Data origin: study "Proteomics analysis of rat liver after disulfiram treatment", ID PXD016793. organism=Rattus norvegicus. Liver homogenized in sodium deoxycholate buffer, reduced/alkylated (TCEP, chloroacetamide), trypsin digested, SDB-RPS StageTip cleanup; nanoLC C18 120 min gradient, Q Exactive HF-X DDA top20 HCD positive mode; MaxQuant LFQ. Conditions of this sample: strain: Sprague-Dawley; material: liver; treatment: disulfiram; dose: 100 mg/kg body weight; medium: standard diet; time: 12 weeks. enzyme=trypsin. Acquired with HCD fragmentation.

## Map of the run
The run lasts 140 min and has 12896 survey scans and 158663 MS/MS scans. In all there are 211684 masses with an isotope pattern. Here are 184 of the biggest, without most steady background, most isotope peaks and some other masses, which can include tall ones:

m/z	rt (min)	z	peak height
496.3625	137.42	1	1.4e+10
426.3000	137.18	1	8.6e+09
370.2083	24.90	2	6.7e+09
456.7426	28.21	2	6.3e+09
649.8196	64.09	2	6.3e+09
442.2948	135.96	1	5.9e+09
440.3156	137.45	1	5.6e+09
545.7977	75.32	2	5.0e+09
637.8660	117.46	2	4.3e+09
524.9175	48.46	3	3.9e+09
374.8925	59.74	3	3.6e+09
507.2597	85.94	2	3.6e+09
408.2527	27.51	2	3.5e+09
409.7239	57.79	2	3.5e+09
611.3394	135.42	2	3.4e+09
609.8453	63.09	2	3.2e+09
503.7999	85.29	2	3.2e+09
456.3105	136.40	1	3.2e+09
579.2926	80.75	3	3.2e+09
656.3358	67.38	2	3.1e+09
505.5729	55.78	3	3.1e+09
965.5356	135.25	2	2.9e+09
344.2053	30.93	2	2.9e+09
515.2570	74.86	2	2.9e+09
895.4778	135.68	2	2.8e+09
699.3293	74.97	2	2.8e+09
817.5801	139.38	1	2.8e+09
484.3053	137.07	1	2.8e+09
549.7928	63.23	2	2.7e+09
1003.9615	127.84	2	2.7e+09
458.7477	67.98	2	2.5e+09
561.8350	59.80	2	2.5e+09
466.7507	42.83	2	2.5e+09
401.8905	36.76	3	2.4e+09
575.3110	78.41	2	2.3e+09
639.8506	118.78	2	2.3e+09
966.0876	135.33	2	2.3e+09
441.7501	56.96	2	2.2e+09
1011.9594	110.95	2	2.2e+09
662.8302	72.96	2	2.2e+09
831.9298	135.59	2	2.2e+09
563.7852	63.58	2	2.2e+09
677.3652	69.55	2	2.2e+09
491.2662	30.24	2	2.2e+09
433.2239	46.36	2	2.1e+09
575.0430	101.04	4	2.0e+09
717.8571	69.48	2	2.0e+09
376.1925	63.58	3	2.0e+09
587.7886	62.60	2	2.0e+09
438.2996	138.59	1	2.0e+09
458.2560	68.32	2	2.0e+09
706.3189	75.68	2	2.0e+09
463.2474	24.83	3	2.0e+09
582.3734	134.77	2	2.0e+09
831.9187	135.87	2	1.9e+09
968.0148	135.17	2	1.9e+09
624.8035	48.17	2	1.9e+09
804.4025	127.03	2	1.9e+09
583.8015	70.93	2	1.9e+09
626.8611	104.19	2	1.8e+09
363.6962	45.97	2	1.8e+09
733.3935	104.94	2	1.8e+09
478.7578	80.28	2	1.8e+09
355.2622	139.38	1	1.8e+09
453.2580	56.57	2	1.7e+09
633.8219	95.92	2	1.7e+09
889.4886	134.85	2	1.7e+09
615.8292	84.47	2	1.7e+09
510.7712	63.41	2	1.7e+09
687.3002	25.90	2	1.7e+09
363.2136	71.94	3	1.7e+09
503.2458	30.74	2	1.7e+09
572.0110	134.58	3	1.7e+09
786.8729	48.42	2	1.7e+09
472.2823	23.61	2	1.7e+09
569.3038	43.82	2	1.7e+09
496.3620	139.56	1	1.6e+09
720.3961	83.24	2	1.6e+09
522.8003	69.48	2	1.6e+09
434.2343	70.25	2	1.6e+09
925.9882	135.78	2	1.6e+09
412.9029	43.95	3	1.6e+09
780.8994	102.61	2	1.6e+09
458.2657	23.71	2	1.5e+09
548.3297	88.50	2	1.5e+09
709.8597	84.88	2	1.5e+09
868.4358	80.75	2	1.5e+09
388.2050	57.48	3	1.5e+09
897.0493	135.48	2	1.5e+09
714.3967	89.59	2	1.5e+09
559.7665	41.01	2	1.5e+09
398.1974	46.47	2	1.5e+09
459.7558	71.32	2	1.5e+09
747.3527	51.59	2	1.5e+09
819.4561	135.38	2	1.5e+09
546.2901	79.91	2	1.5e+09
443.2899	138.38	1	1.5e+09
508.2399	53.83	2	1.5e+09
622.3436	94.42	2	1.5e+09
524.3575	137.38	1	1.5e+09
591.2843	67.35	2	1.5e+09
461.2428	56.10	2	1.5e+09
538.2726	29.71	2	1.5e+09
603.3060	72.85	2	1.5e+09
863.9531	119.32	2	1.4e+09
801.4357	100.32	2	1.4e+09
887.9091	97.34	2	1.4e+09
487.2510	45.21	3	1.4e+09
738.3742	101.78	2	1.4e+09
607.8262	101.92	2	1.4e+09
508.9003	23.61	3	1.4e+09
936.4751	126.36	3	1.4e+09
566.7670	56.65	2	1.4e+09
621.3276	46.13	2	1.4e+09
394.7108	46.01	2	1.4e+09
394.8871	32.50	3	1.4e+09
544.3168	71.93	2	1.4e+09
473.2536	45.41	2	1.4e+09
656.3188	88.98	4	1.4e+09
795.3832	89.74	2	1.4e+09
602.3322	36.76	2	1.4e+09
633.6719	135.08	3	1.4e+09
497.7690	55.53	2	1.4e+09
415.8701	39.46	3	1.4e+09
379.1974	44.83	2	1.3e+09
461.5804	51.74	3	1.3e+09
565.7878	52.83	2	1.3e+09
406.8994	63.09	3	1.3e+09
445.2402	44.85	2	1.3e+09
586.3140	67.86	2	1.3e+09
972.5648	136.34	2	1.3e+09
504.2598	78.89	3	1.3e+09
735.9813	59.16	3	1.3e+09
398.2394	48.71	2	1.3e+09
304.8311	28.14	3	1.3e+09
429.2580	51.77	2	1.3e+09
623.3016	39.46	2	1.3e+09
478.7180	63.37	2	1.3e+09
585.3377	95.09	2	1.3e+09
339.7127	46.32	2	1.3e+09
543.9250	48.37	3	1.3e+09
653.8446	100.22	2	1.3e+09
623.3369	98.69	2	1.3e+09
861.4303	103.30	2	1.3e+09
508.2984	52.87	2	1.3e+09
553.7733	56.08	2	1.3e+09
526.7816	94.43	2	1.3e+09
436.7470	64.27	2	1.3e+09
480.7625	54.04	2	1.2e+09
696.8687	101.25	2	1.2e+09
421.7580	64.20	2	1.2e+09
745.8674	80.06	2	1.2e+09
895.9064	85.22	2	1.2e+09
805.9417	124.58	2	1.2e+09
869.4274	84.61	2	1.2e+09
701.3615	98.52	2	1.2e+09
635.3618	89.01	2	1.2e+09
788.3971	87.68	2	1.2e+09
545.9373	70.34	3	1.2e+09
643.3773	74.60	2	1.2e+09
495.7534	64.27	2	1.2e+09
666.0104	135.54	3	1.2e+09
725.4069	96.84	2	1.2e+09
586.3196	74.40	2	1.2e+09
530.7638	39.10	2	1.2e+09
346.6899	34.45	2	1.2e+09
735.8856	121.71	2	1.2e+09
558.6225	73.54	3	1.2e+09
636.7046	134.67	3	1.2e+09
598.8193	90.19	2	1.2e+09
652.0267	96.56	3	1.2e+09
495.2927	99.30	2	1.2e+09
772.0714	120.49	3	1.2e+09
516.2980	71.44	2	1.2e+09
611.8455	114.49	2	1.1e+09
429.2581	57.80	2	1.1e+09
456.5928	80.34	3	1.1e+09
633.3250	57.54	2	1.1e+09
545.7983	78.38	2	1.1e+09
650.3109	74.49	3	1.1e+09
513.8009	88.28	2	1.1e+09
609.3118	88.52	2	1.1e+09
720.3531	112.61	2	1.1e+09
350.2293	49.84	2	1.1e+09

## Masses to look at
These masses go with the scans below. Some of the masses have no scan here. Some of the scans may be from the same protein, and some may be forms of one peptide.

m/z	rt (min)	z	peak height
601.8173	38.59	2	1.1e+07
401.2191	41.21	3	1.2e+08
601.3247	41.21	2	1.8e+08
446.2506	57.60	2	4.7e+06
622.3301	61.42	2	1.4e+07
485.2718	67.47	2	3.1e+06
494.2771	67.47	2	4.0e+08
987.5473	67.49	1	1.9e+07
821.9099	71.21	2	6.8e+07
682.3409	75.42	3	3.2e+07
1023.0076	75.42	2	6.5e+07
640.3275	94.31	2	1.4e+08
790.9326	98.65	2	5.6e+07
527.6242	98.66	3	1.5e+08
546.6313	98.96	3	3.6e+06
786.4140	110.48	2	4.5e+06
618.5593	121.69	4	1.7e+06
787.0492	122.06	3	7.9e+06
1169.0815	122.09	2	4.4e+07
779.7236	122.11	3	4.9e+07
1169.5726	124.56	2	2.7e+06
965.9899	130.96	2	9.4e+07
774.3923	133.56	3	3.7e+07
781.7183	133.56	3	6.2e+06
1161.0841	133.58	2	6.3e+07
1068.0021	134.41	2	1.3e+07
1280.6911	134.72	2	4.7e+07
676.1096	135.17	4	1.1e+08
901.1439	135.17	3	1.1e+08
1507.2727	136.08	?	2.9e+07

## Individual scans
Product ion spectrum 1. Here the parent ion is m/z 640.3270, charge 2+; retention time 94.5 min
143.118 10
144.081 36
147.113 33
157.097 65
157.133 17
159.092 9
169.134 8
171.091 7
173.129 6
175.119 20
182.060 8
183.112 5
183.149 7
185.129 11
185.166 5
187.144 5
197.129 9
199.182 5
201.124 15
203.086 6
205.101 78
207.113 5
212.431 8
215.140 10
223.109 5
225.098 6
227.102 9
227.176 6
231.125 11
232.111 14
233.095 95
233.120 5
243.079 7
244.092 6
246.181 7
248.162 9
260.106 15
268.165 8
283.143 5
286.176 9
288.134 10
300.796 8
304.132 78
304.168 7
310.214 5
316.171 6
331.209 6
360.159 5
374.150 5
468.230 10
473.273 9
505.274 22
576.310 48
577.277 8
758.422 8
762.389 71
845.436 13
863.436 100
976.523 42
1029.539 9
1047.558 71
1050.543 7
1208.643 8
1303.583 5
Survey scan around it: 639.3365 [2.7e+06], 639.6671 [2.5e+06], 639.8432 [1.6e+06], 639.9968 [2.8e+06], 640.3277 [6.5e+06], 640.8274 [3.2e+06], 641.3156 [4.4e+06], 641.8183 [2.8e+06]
Best hit: TMALTWASSGVR
Match confidence: almost certain, 99%
Fragment ions:
863.436,y8
233.095,b2
304.132,b3
205.101,a2
1047.558,y10
762.389,y7
157.097,internal GV
576.310,y6
976.523,y9
505.274,y5
175.119,y1
157.133,internal AL-CO
185.129,internal AL
215.140,internal LT
288.134,internal TW
159.092,W immonium
286.176,internal ALT
1029.539,y10-H2O
197.129,internal LT-H2O
268.165,internal ALT-H2O
203.086,internal MA
316.171,internal MAL
331.209,y3
187.144,internal LT-CO

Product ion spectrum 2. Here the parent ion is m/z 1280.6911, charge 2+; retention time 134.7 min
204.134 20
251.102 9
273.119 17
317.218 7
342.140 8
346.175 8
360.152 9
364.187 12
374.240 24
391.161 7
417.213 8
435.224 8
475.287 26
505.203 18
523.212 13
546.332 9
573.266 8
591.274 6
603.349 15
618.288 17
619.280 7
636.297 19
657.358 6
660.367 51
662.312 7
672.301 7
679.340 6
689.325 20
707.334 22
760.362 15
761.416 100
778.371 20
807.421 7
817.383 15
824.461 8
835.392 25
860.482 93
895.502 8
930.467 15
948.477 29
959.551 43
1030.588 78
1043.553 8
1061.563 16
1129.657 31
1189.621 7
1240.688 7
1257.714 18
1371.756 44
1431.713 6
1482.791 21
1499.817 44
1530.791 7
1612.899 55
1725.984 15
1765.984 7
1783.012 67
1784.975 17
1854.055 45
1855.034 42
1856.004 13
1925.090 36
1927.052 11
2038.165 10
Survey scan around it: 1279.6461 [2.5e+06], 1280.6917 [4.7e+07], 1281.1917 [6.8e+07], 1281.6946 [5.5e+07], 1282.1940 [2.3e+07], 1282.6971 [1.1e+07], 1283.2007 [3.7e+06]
Best hit: SGQSYLAAGLLQNQVAVVTGGATGIGK
Match confidence: almost certain, 99%
Fragment ions:
761.416,y9
860.482,y10
1030.588,y12
1783.012,y19
1612.899,y17
660.367,y8
1854.055,y20
1499.817,y16
1371.756,y15
959.551,y11
1925.090,y21
1129.657,y13
948.477,b10
475.287,y5
835.392,b9
374.240,y4
707.334,b7
1482.791,y16-NH3
778.371,b8
689.325,b7-H2O
204.134,y2
636.297,b6
1257.714,y14
505.203,b5-H2O
273.119,b3
618.288,b6-H2O
1061.563,b11
760.362,b8-H2O
817.383,b9-H2O
603.349,y7
1725.984,y18
930.467,b10-H2O
523.212,b5
364.187,internal SYL
2038.165,y22
360.152,b4
251.102,internal SY
342.140,b4-H2O
435.224,internal SYLA
1043.553,b11-H2O
346.175,internal SYL-H2O
1240.688,y14-NH3
1530.791,b15
317.218,y3
1189.621,b12
1765.984,y19-NH3
679.340,a7
1431.713,b14

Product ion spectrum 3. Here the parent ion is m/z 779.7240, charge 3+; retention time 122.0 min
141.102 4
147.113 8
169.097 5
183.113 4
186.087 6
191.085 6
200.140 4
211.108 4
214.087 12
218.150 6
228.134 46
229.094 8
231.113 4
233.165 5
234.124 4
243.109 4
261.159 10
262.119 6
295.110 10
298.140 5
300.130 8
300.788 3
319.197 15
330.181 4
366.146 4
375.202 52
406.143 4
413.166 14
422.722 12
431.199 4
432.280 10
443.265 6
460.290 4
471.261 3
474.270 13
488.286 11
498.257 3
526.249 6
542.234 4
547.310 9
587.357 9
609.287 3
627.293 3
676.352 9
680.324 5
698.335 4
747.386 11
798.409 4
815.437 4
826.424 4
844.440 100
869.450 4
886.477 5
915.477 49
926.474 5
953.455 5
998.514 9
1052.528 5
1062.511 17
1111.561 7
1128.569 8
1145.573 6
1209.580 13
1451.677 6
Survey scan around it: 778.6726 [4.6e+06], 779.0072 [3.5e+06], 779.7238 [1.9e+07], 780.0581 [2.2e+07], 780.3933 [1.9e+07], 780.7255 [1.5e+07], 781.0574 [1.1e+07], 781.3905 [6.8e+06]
Best hit: INFLVNNAGGQFM(ox)APAEDITAK
Match confidence: almost certain, 99%
Fragment ions:
844.440,y8
375.202,b3
915.477,y9
228.134,b2
1062.511,y10
319.197,y3
413.166,internal PAED
474.270,internal NFLV
1209.580,y11
422.722,y8^2
747.386,y7
488.286,b4
295.110,internal FM(ox)
432.280,y4
261.159,internal FL
587.357,b5
998.514,y10-CH4SO
676.352,y6
547.310,y5
229.094,internal NN
147.113,y1
300.130,internal NNA
1128.569,b11
1111.561,b11-NH3
186.087,internal NA
526.249,internal PAEDI
262.119,internal NF
1451.677,y14
218.150,y2
169.097,internal AP
886.477,b8
298.140,internal PAE
233.165,internal FL-CO
926.474,b9-NH3
141.102,internal AP-CO
200.140,a2
234.124,internal NF-CO
815.437,b7
460.290,a4
243.109,internal NAG
869.450,b8-NH3
366.146,internal FM(ox)A
798.409,b7-NH3
826.424,y8-H2O
211.108,b2-NH3
471.261,b4-NH3
627.293,internal PAEDIT

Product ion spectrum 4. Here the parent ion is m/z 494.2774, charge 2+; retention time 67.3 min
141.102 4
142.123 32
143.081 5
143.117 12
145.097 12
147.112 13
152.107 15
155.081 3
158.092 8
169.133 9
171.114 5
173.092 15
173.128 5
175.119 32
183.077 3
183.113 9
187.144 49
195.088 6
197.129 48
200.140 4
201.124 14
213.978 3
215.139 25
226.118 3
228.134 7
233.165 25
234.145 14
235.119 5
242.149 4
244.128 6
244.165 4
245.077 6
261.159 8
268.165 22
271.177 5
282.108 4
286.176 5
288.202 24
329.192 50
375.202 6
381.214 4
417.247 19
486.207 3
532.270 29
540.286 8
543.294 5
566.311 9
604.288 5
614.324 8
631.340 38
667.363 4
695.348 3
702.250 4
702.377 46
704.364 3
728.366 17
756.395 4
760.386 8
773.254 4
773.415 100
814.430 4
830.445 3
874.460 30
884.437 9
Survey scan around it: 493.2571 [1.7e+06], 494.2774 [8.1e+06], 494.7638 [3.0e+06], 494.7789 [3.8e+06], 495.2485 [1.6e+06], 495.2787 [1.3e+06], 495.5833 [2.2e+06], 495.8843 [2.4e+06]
Best hit: LTAAVDELR
Match confidence: almost certain, 99%
Fragment ions:
773.415,y7
187.144,a2
197.129,b2-H2O
702.377,y6
631.340,y5
175.119,y1
874.460,y8
532.270,y4
215.139,b2
288.202,y2
268.165,b3-H2O
417.247,y3
173.092,internal TA
145.097,internal TA-CO
143.117,internal AV-CO
158.092,y1-NH3
244.128,internal TAA
245.077,internal DE
286.176,b3
171.114,internal AV
143.081,internal AA
271.177,y2-NH3
242.149,internal AAV
226.118,internal TAA-H2O
155.081,internal TA-H2O
Probable second peptide in the scan: FLNAVDPGR, 2+, precursor 494.76. Ions: b2 261.159, y3 329.192, b3 375.202, y6 614.324, y7 728.366

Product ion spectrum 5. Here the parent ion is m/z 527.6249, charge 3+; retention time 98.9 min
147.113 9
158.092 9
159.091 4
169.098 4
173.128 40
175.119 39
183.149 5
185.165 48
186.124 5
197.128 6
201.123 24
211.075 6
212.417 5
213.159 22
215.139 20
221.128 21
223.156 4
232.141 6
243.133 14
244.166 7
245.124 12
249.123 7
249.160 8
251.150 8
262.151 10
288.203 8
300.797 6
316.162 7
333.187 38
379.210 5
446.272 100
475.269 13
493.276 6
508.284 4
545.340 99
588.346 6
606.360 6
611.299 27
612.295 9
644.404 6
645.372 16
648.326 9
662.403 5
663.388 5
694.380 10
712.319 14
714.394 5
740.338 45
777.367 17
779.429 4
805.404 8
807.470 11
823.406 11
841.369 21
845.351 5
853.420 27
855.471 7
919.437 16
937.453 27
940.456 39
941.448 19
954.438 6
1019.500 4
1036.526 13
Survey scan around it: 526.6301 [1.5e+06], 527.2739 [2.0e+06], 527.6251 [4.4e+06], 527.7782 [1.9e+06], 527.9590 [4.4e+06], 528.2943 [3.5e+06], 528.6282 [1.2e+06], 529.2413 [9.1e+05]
Best hit: ELLHLGC(cam)NVVIASR
Match confidence: almost certain, 99%
Fragment ions:
446.272,y4
545.340,y5
185.165,internal VI-CO
175.119,y1
333.187,y3
937.453,b8
213.159,internal VI
215.139,a2
645.372,b6-H2O
919.437,b8-H2O
243.133,b2
475.269,b4-H2O
1036.526,b9
245.124,y2-NH3
823.406,b7
262.151,y2
158.092,y1-NH3
805.404,b7-H2O
251.150,internal LH
316.162,y3-NH3
644.404,y6
493.276,b4
588.346,b5-H2O
606.360,b5
663.388,b6
223.156,internal LH-CO
1019.500,b9-NH3

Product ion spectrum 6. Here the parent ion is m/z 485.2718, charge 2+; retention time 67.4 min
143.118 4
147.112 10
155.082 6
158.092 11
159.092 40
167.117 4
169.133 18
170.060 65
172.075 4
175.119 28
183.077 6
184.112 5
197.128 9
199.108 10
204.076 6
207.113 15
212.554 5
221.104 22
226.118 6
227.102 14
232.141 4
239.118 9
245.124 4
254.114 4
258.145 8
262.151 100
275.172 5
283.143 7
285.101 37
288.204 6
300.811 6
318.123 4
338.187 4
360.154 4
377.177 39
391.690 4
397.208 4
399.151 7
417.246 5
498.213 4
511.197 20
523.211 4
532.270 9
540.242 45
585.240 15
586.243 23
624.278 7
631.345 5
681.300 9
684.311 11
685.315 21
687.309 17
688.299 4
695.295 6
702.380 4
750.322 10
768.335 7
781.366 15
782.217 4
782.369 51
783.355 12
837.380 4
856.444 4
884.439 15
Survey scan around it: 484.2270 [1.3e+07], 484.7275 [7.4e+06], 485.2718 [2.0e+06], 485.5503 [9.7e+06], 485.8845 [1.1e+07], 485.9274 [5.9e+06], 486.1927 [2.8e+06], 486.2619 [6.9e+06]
Best hit: LT(-h2o)AAVDELR
Match confidence: about even, 40%
Fragment ions:
175.119,y1
169.133,a2
158.092,y1-NH3
532.270,y4
197.128,b2
288.204,y2
631.345,y5
417.246,y3
702.380,y6
856.444,y8

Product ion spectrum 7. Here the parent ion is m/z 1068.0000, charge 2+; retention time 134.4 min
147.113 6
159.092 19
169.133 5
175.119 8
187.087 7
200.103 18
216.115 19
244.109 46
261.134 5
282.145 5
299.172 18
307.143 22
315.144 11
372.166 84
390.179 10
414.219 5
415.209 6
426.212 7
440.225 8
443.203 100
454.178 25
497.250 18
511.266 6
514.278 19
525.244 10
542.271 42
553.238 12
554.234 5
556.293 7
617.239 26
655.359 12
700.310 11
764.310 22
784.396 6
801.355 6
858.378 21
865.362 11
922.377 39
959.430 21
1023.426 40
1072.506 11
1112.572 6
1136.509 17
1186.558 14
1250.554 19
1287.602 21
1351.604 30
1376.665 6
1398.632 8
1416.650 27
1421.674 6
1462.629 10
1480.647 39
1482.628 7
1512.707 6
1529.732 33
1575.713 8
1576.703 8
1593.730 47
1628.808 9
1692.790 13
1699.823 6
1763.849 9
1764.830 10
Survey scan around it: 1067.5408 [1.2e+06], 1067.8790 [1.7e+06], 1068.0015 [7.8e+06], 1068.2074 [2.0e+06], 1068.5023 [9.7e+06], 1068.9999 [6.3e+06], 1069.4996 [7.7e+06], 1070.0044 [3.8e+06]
Best hit: GWQAVIETNLTGTFYM(ox)C(cam)K
Match confidence: almost certain, 99%
Fragment ions:
443.203,b4
372.166,b3
1593.730,y13
244.109,b2
542.271,b5
1023.426,y8
922.377,y7
1480.647,y12
1529.732,y13-CH4SO
1351.604,y11
1416.650,y12-CH4SO
617.239,y4
454.178,y3
307.143,y2
764.310,y5
959.430,y8-CH4SO
1287.602,y11-CH4SO
858.378,y7-CH4SO
159.092,W immonium
216.115,a2
1250.554,y10
514.278,a5
200.103,internal QA
299.172,internal QAV
1136.509,y9
1186.558,y10-CH4SO
1692.790,y14
655.359,b6
700.310,y5-CH4SO
865.362,y6
1072.506,y9-CH4SO
315.144,internal WQ
390.179,y3-CH4SO
525.244,b5-NH3
1462.629,y12-H2O
1763.849,y15
1576.703,y13-NH3
1575.713,y13-H2O
415.209,a4
147.113,y1
1112.572,b10
801.355,y6-CH4SO
784.396,b7

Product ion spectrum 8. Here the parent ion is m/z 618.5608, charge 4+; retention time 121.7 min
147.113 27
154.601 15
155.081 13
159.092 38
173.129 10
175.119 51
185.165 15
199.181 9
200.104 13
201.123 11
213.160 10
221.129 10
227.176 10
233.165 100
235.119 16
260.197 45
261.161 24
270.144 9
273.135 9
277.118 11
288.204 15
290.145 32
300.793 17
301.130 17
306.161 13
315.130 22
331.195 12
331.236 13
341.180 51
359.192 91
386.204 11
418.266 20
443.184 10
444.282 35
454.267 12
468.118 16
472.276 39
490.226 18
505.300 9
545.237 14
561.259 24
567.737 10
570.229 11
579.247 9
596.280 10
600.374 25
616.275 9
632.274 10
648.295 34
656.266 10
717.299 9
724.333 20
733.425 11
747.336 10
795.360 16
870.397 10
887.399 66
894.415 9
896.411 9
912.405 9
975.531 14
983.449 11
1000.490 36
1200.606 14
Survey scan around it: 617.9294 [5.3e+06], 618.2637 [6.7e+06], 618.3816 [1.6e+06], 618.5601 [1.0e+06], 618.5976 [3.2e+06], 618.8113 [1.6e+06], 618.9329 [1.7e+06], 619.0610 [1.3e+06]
Best hit: unknown

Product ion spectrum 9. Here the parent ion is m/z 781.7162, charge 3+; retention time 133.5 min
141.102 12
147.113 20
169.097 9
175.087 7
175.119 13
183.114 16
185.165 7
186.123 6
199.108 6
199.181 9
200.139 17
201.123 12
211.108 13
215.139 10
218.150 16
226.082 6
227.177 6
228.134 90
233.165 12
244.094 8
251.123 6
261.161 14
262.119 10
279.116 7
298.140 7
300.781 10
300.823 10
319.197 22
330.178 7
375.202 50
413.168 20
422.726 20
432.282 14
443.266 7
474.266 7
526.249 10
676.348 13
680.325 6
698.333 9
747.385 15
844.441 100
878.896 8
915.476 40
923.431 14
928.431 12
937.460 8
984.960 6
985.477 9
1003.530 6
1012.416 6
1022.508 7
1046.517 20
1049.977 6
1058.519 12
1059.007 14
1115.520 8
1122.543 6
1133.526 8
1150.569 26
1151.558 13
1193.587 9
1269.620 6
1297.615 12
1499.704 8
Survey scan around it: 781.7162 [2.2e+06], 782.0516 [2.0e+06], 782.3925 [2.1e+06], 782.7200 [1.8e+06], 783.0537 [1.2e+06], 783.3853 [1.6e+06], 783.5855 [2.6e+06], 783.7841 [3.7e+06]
Best hit: unknown

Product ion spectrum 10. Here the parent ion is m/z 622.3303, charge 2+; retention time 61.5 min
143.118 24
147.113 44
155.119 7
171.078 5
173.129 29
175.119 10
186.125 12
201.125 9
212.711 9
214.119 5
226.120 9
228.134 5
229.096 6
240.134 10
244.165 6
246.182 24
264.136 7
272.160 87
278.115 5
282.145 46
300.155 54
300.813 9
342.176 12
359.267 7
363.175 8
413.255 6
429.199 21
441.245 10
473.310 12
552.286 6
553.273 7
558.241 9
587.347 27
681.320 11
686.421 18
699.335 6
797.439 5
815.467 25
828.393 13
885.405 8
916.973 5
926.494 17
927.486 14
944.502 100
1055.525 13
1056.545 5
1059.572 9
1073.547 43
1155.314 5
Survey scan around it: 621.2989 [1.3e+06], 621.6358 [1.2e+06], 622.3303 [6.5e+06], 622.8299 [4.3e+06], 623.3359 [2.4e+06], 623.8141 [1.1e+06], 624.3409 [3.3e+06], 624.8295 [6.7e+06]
Best hit: K(ac)EEEVNNLVK
Match confidence: more likely than not, 80%
Lower-ranked matches: (ac)-KEEEVNNLVK [less likely, 10%]
Fragment ions for the leading candidate:
944.502,y8
272.160,a2
300.155,b2
282.145,b2-H2O
147.113,y1
1073.547,y9
587.347,y5
815.467,y7
143.118,a1
246.182,y2
429.199,b3
686.421,y6
926.494,y8-H2O
927.486,y8-NH3
1055.525,y9-H2O
342.176,internal NNL
186.125,internal VN-CO
473.310,y4
441.245,internal VNNL
558.241,b4
885.405,b7
359.267,y3
229.096,internal NN
214.119,internal VN
797.439,y7-H2O
228.134,internal NL

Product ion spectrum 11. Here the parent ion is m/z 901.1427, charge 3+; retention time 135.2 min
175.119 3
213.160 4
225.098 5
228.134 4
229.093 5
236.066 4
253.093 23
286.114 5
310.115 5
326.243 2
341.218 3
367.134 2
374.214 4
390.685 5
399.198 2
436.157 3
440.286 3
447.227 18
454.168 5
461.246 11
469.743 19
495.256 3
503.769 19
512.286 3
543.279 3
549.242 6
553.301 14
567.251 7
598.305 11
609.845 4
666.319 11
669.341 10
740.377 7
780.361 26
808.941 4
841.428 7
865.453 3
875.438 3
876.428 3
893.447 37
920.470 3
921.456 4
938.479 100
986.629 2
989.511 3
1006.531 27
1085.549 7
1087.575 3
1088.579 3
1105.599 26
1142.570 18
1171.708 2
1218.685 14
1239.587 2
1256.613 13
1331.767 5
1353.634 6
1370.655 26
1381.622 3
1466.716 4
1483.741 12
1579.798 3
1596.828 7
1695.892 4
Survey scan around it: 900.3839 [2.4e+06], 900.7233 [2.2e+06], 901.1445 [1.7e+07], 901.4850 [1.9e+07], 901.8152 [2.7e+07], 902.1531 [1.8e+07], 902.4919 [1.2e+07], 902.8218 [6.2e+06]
Best hit: DHGGSIVNIIVLLNNGFPTAAHSGAAR
Match confidence: almost certain, 99%
Fragment ions:
938.479,y10
893.447,b9
1006.531,b10
1105.599,b11
1370.655,y14
780.361,b8
253.093,b2
503.769,b10^2
469.743,y10^2
1142.570,y12
447.227,b9^2
1218.685,b12
553.301,b11^2
1256.613,y13
1483.741,y15
461.246,y5
598.305,y6
666.319,b7
669.341,y7
1085.549,y11
740.377,y8
567.251,b6
1596.828,y16
841.428,y9
1353.634,y14-NH3
549.242,b6-H2O
454.168,b5
1331.767,b13
225.098,a2
286.114,internal NNG
310.115,b3
390.685,b8^2
229.093,internal NN
921.456,y10-NH3
1695.892,y17
808.941,b16^2
374.214,y4
609.845,b12^2
228.134,internal NI
1466.716,y15-NH3
213.160,internal IV
440.286,internal IVNI
875.438,b9-H2O
175.119,y1
341.218,internal NII
1088.579,b11-NH3
865.453,a9
920.470,y10-H2O
543.279,y11^2
436.157,b5-H2O
876.428,b9-NH3
1579.798,y16-NH3
495.256,b10-NH3^2
989.511,b10-NH3
326.243,internal IIV
399.198,internal LNNG
1239.587,y13-NH3
367.134,b4

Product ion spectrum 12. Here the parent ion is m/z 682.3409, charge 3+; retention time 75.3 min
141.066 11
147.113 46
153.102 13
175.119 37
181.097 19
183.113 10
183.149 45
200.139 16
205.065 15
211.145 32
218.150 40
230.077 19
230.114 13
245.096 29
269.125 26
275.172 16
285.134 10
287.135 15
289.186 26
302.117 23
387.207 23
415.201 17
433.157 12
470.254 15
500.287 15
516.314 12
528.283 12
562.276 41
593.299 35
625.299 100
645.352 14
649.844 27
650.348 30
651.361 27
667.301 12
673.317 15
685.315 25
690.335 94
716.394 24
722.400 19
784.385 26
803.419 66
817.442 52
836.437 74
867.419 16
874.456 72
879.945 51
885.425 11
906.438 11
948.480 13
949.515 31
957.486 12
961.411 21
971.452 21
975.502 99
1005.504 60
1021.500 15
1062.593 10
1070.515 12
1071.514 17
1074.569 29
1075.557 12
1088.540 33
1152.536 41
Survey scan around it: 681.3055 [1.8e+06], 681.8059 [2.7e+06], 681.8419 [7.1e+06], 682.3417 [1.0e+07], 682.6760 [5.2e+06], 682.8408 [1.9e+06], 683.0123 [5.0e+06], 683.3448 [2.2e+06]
Best hit: ASQPPSSSTQVTAIQC(cam)NIR
Match confidence: highly likely, 90%
Fragment ions:
975.502,y8
690.335,y5
874.456,y7
803.419,y6
879.945,y16^2
562.276,y4
175.119,y1
593.299,y10-NH3^2
1074.569,y9
269.125,b3-H2O
971.452,b10
287.135,b3
1070.515,b11
957.486,y8-H2O
141.066,b2-H2O
Probable second peptide in the scan: LPM(ox)GMTAENLAAK, 2+, precursor 681.84. Ions: y1 147.113, b2 211.145, y2 218.150, y3 289.186, b4 415.201, y5 516.314, y6 645.352, y7 716.394, y8 817.442, y9 948.480, b9 961.411, y10 1005.504, y11 1152.536

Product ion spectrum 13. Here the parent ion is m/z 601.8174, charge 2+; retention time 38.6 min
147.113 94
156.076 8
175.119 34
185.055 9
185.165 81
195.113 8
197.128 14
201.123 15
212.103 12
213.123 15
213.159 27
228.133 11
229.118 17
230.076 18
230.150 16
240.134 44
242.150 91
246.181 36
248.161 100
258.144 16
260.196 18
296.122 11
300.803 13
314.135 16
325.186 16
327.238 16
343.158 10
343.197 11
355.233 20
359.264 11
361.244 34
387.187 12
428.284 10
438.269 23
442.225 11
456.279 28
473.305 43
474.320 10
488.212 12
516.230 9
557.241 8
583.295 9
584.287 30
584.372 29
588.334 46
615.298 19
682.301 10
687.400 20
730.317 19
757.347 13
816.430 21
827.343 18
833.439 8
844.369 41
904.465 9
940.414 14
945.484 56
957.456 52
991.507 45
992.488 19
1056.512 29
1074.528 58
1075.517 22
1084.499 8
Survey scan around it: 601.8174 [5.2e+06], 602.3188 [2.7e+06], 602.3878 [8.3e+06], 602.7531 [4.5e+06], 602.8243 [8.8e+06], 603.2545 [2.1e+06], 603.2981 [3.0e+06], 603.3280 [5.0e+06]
Best hit: KEEEVN(deam)NLVK
Match confidence: highly likely, 95%
Fragment ions:
147.113,y1
185.165,internal LV-CO
1074.528,y9
945.484,y8
957.456,b8
588.334,y5
240.134,b2-H2O
473.305,y4
844.369,b7
246.181,y2
1056.512,b9
456.279,y4-NH3
213.159,internal LV
687.400,y6
615.298,b5
730.317,b6
230.076,internal N(deam)N
827.343,b7-NH3
229.118,internal EV
230.150,a2
258.144,b2
201.123,internal EV-CO
940.414,b8-NH3
387.187,b3
359.264,y3
228.133,internal NL
442.225,internal VN(deam)NL
343.158,internal N(deam)NL
516.230,b4

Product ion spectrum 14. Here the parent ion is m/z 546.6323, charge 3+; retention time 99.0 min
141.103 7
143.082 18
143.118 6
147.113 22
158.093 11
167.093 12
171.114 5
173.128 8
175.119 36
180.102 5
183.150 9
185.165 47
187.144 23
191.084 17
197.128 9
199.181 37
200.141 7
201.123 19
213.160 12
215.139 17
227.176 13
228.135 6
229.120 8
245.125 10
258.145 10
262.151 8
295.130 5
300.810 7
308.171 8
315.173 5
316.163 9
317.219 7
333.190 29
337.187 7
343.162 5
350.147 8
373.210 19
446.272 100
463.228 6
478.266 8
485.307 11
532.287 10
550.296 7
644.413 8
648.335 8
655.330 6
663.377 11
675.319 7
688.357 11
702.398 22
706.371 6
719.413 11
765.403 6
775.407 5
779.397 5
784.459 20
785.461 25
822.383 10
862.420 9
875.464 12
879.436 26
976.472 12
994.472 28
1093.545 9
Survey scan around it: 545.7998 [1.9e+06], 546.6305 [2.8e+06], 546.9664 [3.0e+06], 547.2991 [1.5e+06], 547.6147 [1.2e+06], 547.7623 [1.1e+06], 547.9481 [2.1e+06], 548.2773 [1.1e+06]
Best hit: ELLH(cam)LGC(cam)NVVIASR
Match confidence: about even, 45%
Lower-ranked matches: (cam)-ELLHLGC(cam)NVVIASR [less likely, 25%]
Fragment ions for the leading candidate:
446.272,y4
175.119,y1
333.190,y3
994.472,b8
702.398,b6-H2O
215.139,a2
976.472,b8-H2O
158.093,y1-NH3
663.377,b5
532.287,b4-H2O
245.125,y2-NH3
316.163,y3-NH3
862.420,b7-H2O
1093.545,b9
262.151,y2
644.413,y6
550.296,b4
315.173,y3-H2O

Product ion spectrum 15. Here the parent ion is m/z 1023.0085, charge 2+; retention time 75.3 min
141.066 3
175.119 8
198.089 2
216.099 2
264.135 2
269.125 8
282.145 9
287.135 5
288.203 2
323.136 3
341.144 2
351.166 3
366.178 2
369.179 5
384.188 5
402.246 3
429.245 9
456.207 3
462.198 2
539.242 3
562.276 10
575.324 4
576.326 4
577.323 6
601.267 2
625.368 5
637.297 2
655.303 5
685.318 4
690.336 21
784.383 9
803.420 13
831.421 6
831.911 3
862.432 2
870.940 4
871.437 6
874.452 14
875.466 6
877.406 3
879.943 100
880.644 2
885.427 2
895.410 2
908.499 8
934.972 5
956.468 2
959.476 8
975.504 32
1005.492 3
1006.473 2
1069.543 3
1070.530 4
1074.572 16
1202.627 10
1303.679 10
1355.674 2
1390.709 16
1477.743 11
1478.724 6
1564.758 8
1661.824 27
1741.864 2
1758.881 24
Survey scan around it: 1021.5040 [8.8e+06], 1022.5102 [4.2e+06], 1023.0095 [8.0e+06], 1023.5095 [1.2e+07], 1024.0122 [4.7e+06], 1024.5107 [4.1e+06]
The same neutral mass as scan 12, at another charge and at about the same time. The peaks in common include scan 12's y1, y4, y5, y6, y7, y8, y9 and y16^2.
Best hit: ASQPPSSSTQVTAIQC(cam)NIR
Match confidence: almost certain, 99%
Fragment ions:
879.943,y16^2
975.504,y8
1661.824,y15
1758.881,y16
690.336,y5
1390.709,y12
1074.572,y9
874.452,y7
803.420,y6
1477.743,y13
1202.627,y10
562.276,y4
1303.679,y11
282.145,internal PPS
269.125,b3-H2O
175.119,y1
871.437,y16-NH3^2
831.421,y15^2
655.303,b7
384.188,b4
934.972,y17-H2O^2
287.135,b3
369.179,internal PPSS
870.940,y16-H2O^2
456.207,internal PPSSS
402.246,y3
141.066,b2-H2O
216.099,internal SQ
366.178,b4-H2O
288.203,y2
198.089,internal SQ-H2O
1355.674,b14
1741.864,y16-NH3
264.135,internal PPS-H2O
637.297,b7-H2O

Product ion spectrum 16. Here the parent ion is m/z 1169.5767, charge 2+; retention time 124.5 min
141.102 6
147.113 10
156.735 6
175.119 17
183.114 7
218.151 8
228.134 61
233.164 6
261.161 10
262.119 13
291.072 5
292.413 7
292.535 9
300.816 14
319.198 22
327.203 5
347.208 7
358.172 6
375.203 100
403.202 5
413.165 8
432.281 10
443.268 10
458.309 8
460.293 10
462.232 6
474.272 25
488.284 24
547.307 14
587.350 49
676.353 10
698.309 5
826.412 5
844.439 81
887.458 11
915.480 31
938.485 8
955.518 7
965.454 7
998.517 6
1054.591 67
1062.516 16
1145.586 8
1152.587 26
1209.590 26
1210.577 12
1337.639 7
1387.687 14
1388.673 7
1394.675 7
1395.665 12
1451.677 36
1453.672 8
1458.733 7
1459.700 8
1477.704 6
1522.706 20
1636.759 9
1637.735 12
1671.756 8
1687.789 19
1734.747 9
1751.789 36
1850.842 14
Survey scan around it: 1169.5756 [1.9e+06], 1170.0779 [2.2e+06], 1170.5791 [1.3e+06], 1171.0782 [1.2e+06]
Relative to scan 3, the neutral mass is about 0.99 Da heavier. The peaks in common include scan 3's y4, y5, y6, y8, y9, y10, y11 and y14. Moved by the same mass: scan 3's b8 to 887.458.
Best hit: INFLVN(deam)NAGGQFM(ox)APAEDITAK
Match confidence: about even, 60%
Lower-ranked matches: INFLVNN(deam)AGGQFM(ox)APAEDITAK [about even, 40%]
Fragment ions for the leading candidate:
375.203,b3
844.439,y8
228.134,b2
587.350,b5
1451.677,y14
1751.789,y17
915.480,y9
1209.590,y11
474.272,internal NFLV
488.284,b4
319.198,y3
1522.706,y15
1687.789,y17-CH4SO
1062.516,y10
1850.842,y18
547.307,y5
1387.687,y14-CH4SO
262.119,internal NF
887.458,b8
460.293,a4
147.113,y1
261.161,internal FL
432.281,y4
676.353,y6
1636.759,y16
1734.747,y17-NH3
1145.586,y11-CH4SO
218.151,y2
413.165,internal PAED
1394.675,y13
347.208,a3
1337.639,y12
998.517,y10-CH4SO
1477.704,b14-NH3
233.164,internal FL-CO
358.172,b3-NH3

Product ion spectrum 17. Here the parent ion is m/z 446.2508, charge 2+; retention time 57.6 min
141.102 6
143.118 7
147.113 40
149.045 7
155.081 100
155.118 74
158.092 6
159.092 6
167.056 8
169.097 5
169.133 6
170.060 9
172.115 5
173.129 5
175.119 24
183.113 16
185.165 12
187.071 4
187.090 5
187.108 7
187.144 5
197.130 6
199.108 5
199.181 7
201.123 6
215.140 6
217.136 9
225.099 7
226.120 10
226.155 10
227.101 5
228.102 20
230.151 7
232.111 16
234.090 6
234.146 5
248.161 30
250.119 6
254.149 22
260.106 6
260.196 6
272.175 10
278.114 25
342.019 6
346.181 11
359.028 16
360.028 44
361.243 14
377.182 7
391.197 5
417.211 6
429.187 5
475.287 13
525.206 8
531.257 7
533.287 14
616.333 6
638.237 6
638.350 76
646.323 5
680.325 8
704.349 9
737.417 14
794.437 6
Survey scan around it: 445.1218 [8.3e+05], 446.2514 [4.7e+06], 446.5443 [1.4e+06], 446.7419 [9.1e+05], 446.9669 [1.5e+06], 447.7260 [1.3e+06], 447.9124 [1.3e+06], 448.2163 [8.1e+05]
Best hit: (+26)-AGVYNLTK
Match confidence: highly likely, 90%
Fragment ions:
155.081,b2
638.350,y5
147.113,y1
248.161,y2
254.149,b3
737.417,y6
361.243,y3
475.287,y4
226.155,a3
230.151,y2-H2O
531.257,b5
377.182,internal VYN
794.437,y7
417.211,b4
391.197,internal YNL

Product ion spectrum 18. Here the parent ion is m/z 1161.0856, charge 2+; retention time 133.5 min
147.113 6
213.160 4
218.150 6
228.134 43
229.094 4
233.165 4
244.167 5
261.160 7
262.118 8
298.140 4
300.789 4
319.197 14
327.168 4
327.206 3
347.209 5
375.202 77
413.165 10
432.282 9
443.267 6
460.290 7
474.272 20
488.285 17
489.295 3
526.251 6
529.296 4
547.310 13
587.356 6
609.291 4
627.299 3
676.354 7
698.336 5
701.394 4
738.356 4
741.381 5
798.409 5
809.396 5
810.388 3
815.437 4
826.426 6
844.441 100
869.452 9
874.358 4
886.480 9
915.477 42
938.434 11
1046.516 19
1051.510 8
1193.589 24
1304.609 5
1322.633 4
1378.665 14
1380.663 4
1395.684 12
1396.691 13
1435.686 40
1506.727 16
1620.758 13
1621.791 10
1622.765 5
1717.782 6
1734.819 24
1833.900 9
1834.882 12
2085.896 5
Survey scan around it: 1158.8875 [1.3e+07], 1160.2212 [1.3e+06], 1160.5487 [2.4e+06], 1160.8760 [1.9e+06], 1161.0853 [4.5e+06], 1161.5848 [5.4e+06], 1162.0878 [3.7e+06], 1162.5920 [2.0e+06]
Compared with scan 3, the neutral mass is about 15.99 Da lighter. Shared peaks include scan 3's y1, y2, y3, y4, y5, y6, y8 and y9. Shifted by that mass: that scan's y10 to 1046.516, y11 to 1193.589, y14 to 1435.686.
Best hit: INFLVNNAGGQFMAPAEDITAK
Match confidence: almost certain, 99%
Fragment ions:
844.441,y8
375.202,b3
228.134,b2
915.477,y9
1435.686,y14
1734.819,y17
1193.589,y11
474.272,internal NFLV
1046.516,y10
488.285,b4
1506.727,y15
319.197,y3
1378.665,y13
547.310,y5
1620.758,y16
413.165,internal PAED
1833.900,y18
869.452,b8-NH3
432.282,y4
886.480,b8
262.118,internal NF
676.354,y6
261.160,internal FL
460.290,a4
147.113,y1
1717.782,y17-NH3
587.356,b5
526.251,internal PAEDI
826.426,y8-H2O
218.150,y2
347.209,a3
1304.609,y12-NH3
798.409,b7-NH3
229.094,internal NN
815.437,b7
298.140,internal PAE
701.394,b6
529.296,y5-H2O
233.165,internal FL-CO
213.160,internal LV
627.299,internal PAEDIT

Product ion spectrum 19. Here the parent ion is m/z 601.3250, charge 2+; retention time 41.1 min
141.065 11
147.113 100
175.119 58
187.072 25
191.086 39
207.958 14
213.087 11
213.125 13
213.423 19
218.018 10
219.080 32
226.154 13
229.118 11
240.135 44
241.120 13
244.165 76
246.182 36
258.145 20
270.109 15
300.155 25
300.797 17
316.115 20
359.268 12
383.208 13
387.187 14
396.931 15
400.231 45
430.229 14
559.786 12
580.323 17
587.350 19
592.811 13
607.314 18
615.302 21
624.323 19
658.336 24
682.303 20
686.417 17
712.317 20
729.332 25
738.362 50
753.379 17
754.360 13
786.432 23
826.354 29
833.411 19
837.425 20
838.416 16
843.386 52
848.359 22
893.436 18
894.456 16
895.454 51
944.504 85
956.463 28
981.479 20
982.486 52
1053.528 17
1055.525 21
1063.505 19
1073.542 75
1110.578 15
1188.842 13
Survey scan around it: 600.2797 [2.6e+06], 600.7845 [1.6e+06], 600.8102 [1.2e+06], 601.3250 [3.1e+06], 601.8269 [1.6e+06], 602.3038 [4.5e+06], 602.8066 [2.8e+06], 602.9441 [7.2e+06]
Relative to scan 13, this peptide measures about 0.98 Da lighter. The peaks in common include that scan's b2, b3, b5, y1, y2 and y3. Shifted by that mass: scan 13's b6 to 729.332, b7 to 843.386, b8 to 956.463, b9 to 1055.525, y5 to 587.350.
Best hit: KEEEVNNLVK
Match confidence: almost certain, 99%
Fragment ions:
147.113,y1
944.504,y8
1073.542,y9
843.386,b7
240.135,b2-H2O
246.182,y2
826.354,b7-NH3
956.463,b8
729.332,b6
1055.525,b9
615.302,b5
712.317,b6-NH3
258.145,b2
587.350,y5
686.417,y6
387.187,b3
592.811,precursor-NH3^2
241.120,b2-NH3
359.268,y3

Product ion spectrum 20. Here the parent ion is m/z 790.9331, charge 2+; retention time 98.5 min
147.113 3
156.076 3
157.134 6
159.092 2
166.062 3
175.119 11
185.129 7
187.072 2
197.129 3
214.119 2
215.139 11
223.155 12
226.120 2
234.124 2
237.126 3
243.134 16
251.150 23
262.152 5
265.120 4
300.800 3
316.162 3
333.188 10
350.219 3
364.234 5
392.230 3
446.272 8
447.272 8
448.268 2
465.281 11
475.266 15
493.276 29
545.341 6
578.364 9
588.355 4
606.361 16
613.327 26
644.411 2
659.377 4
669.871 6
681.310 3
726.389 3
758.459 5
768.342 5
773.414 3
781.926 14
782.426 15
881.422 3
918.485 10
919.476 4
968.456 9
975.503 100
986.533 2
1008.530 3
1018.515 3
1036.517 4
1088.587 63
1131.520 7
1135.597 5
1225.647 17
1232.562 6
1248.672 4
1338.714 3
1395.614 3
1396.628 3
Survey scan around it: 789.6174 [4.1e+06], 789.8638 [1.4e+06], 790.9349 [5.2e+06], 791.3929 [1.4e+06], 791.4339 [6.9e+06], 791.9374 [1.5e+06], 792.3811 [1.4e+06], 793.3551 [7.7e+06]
The same neutral mass as scan 5, in a different charge state and at about the same time. Recurring here: that scan's b5, b9, y1, y2, y3, y4, y5 and y6.
Best hit: ELLHLGC(cam)NVVIASR
Match confidence: almost certain, 99%
Fragment ions:
975.503,y9
1088.587,y10
493.276,b4
613.327,y11^2
251.150,internal LH
1225.647,y11
606.361,b5
243.134,b2
782.426,precursor-NH3^2
475.266,b4-H2O
781.926,precursor-H2O^2
223.155,internal LH-CO
215.139,a2
465.281,a4
175.119,y1
918.485,y8
333.188,y3
578.364,a5
446.272,y4
185.129,internal IA
669.871,y12^2
545.341,y5
157.134,internal IA-CO
364.234,internal LLH
758.459,y7
1135.597,b10
262.152,y2
588.355,b5-H2O
1036.517,b9
1248.672,b11
1008.530,a9
1018.515,b9-H2O
316.162,y3-NH3
214.119,internal NV
644.411,y6

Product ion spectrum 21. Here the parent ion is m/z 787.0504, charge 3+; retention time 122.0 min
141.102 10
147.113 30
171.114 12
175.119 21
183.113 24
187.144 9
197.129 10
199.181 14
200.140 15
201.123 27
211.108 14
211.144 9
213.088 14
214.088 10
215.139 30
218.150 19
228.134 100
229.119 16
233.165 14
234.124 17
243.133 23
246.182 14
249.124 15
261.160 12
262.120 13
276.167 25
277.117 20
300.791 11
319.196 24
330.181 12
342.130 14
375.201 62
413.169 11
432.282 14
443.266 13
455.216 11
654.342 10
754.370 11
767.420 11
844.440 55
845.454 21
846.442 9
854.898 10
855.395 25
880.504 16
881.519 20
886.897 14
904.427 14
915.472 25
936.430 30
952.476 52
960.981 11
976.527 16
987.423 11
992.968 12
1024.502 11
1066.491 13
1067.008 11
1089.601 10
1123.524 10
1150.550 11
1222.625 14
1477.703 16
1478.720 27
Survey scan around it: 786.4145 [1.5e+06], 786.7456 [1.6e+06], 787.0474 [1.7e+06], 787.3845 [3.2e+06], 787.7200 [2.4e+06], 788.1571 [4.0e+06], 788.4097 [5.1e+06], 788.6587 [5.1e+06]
Best hit: no reliable match

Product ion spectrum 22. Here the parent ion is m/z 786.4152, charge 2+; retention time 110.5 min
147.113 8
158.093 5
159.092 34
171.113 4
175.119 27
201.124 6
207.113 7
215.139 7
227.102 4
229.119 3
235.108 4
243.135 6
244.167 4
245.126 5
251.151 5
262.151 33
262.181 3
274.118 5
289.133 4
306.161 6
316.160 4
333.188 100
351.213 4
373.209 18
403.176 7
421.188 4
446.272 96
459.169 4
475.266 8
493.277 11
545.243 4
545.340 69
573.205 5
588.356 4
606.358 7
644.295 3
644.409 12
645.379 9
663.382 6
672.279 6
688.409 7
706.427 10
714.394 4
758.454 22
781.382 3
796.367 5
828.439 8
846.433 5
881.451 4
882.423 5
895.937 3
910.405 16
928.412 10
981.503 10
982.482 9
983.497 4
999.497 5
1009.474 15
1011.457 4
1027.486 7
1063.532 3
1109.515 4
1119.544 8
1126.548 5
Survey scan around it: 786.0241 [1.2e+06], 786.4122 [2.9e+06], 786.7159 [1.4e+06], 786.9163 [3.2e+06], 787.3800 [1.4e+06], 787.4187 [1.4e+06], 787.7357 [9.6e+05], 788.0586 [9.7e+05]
Against scan 20, the neutral mass is about 9.04 Da lighter. Recurring here: that scan's b5, y1, y2, y3, y4, y5, y6 and y7. Shifted by that mass: scan 20's b9 to 1027.486, b10 to 1126.548.
Best hit: ELLHLGC(triox)NVVIASR
Match confidence: highly likely, 90%
Fragment ions:
333.188,y3
446.272,y4
545.340,y5
262.151,y2
175.119,y1
758.454,y7
910.405,b8-H2O
1009.474,b9-H2O
644.409,y6
493.277,b4
928.412,b8
475.266,b4-H2O
1027.486,b9
215.139,a2
606.358,b5
663.382,b6
243.135,b2
999.497,a9
251.151,internal LH
796.367,b7-H2O
245.126,y2-NH3
1126.548,b10
158.093,y1-NH3
588.356,b5-H2O
316.160,y3-NH3
171.113,internal LG

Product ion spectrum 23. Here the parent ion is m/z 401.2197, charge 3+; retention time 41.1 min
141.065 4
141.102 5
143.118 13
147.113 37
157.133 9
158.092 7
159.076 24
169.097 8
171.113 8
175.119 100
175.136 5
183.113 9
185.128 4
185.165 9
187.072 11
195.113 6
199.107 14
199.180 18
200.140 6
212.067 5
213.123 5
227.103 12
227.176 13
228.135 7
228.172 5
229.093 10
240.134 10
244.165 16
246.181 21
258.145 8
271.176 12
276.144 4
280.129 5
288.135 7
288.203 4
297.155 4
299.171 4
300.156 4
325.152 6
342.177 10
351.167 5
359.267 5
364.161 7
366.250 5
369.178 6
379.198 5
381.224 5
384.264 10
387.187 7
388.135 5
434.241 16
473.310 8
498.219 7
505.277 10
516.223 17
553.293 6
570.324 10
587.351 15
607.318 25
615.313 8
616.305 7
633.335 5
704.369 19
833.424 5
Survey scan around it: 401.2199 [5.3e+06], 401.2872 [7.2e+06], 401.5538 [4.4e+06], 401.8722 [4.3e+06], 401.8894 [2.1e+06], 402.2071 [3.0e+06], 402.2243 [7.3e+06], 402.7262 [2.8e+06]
The same neutral mass as scan 19, at another charge and at about the same time. Recurring here: scan 19's b2, b3, y1, y2, y3 and y5.
Best hit: KEEEVNNLVK
Match confidence: almost certain, 99%
Fragment ions:
147.113,y1
246.181,y2
587.351,y5
240.134,b2-H2O
342.177,internal NNL
570.324,y5-NH3
473.310,y4
258.145,b2
387.187,b3
498.219,b4-H2O
369.178,b3-H2O
388.135,internal EEE
359.267,y3
228.172,y2-H2O

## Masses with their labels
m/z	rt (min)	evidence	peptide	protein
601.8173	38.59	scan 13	KEEEVN(deam)NLVK	Pecr
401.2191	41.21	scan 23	KEEEVNNLVK	Pecr
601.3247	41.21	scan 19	KEEEVNNLVK	Pecr
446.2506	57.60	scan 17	(+26)-AGVYNLTK	Pecr
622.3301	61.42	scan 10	K(ac)EEEVNNLVK (site uncertain)	Pecr
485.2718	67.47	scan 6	LT(-h2o)AAVDELR (only a guess)	Pecr, if the peptide is right
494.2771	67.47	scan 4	LTAAVDELR	Pecr
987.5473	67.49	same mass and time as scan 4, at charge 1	LTAAVDELR	Pecr
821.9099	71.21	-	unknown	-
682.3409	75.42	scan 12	ASQPPSSSTQVTAIQC(cam)NIR	Pecr
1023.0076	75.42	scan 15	ASQPPSSSTQVTAIQC(cam)NIR	Pecr
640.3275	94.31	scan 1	TMALTWASSGVR	Pecr
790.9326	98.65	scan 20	ELLHLGC(cam)NVVIASR	Pecr
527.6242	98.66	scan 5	ELLHLGC(cam)NVVIASR	Pecr
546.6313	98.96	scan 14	ELLH(cam)LGC(cam)NVVIASR (only a guess)	Pecr, if the peptide is right
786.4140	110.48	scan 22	ELLHLGC(triox)NVVIASR	Pecr
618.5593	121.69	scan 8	unknown	-
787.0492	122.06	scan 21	unknown	-
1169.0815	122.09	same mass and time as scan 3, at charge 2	INFLVNNAGGQFM(ox)APAEDITAK	Pecr
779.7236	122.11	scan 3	INFLVNNAGGQFM(ox)APAEDITAK	Pecr
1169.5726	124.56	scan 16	INFLVN(deam)NAGGQFM(ox)APAEDITAK (site uncertain)	Pecr
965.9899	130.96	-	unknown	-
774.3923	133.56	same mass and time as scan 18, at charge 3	INFLVNNAGGQFMAPAEDITAK	Pecr
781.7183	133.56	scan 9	unknown	-
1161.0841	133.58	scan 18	INFLVNNAGGQFMAPAEDITAK	Pecr
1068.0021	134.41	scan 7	GWQAVIETNLTGTFYM(ox)C(cam)K	Pecr
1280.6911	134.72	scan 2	SGQSYLAAGLLQNQVAVVTGGATGIGK	Pecr
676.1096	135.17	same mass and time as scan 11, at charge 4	DHGGSIVNIIVLLNNGFPTAAHSGAAR	Pecr
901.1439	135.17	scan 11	DHGGSIVNIIVLLNNGFPTAAHSGAAR	Pecr
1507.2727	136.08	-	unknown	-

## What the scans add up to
- Scans 1, 2, 3, 4, 5, 7, 10, 11, 12, 13, 15, 16, 17, 18, 19, 20, 22 and 23: 10 peptides of Peroxisomal trans-2-enoyl-CoA reductase (Pecr, Q9WVK3). These scans cover residues 6-32, 37-50, 55-92, 101-140 and 149-195 of its 303 residues. Scans 6 and 14 may belong here too.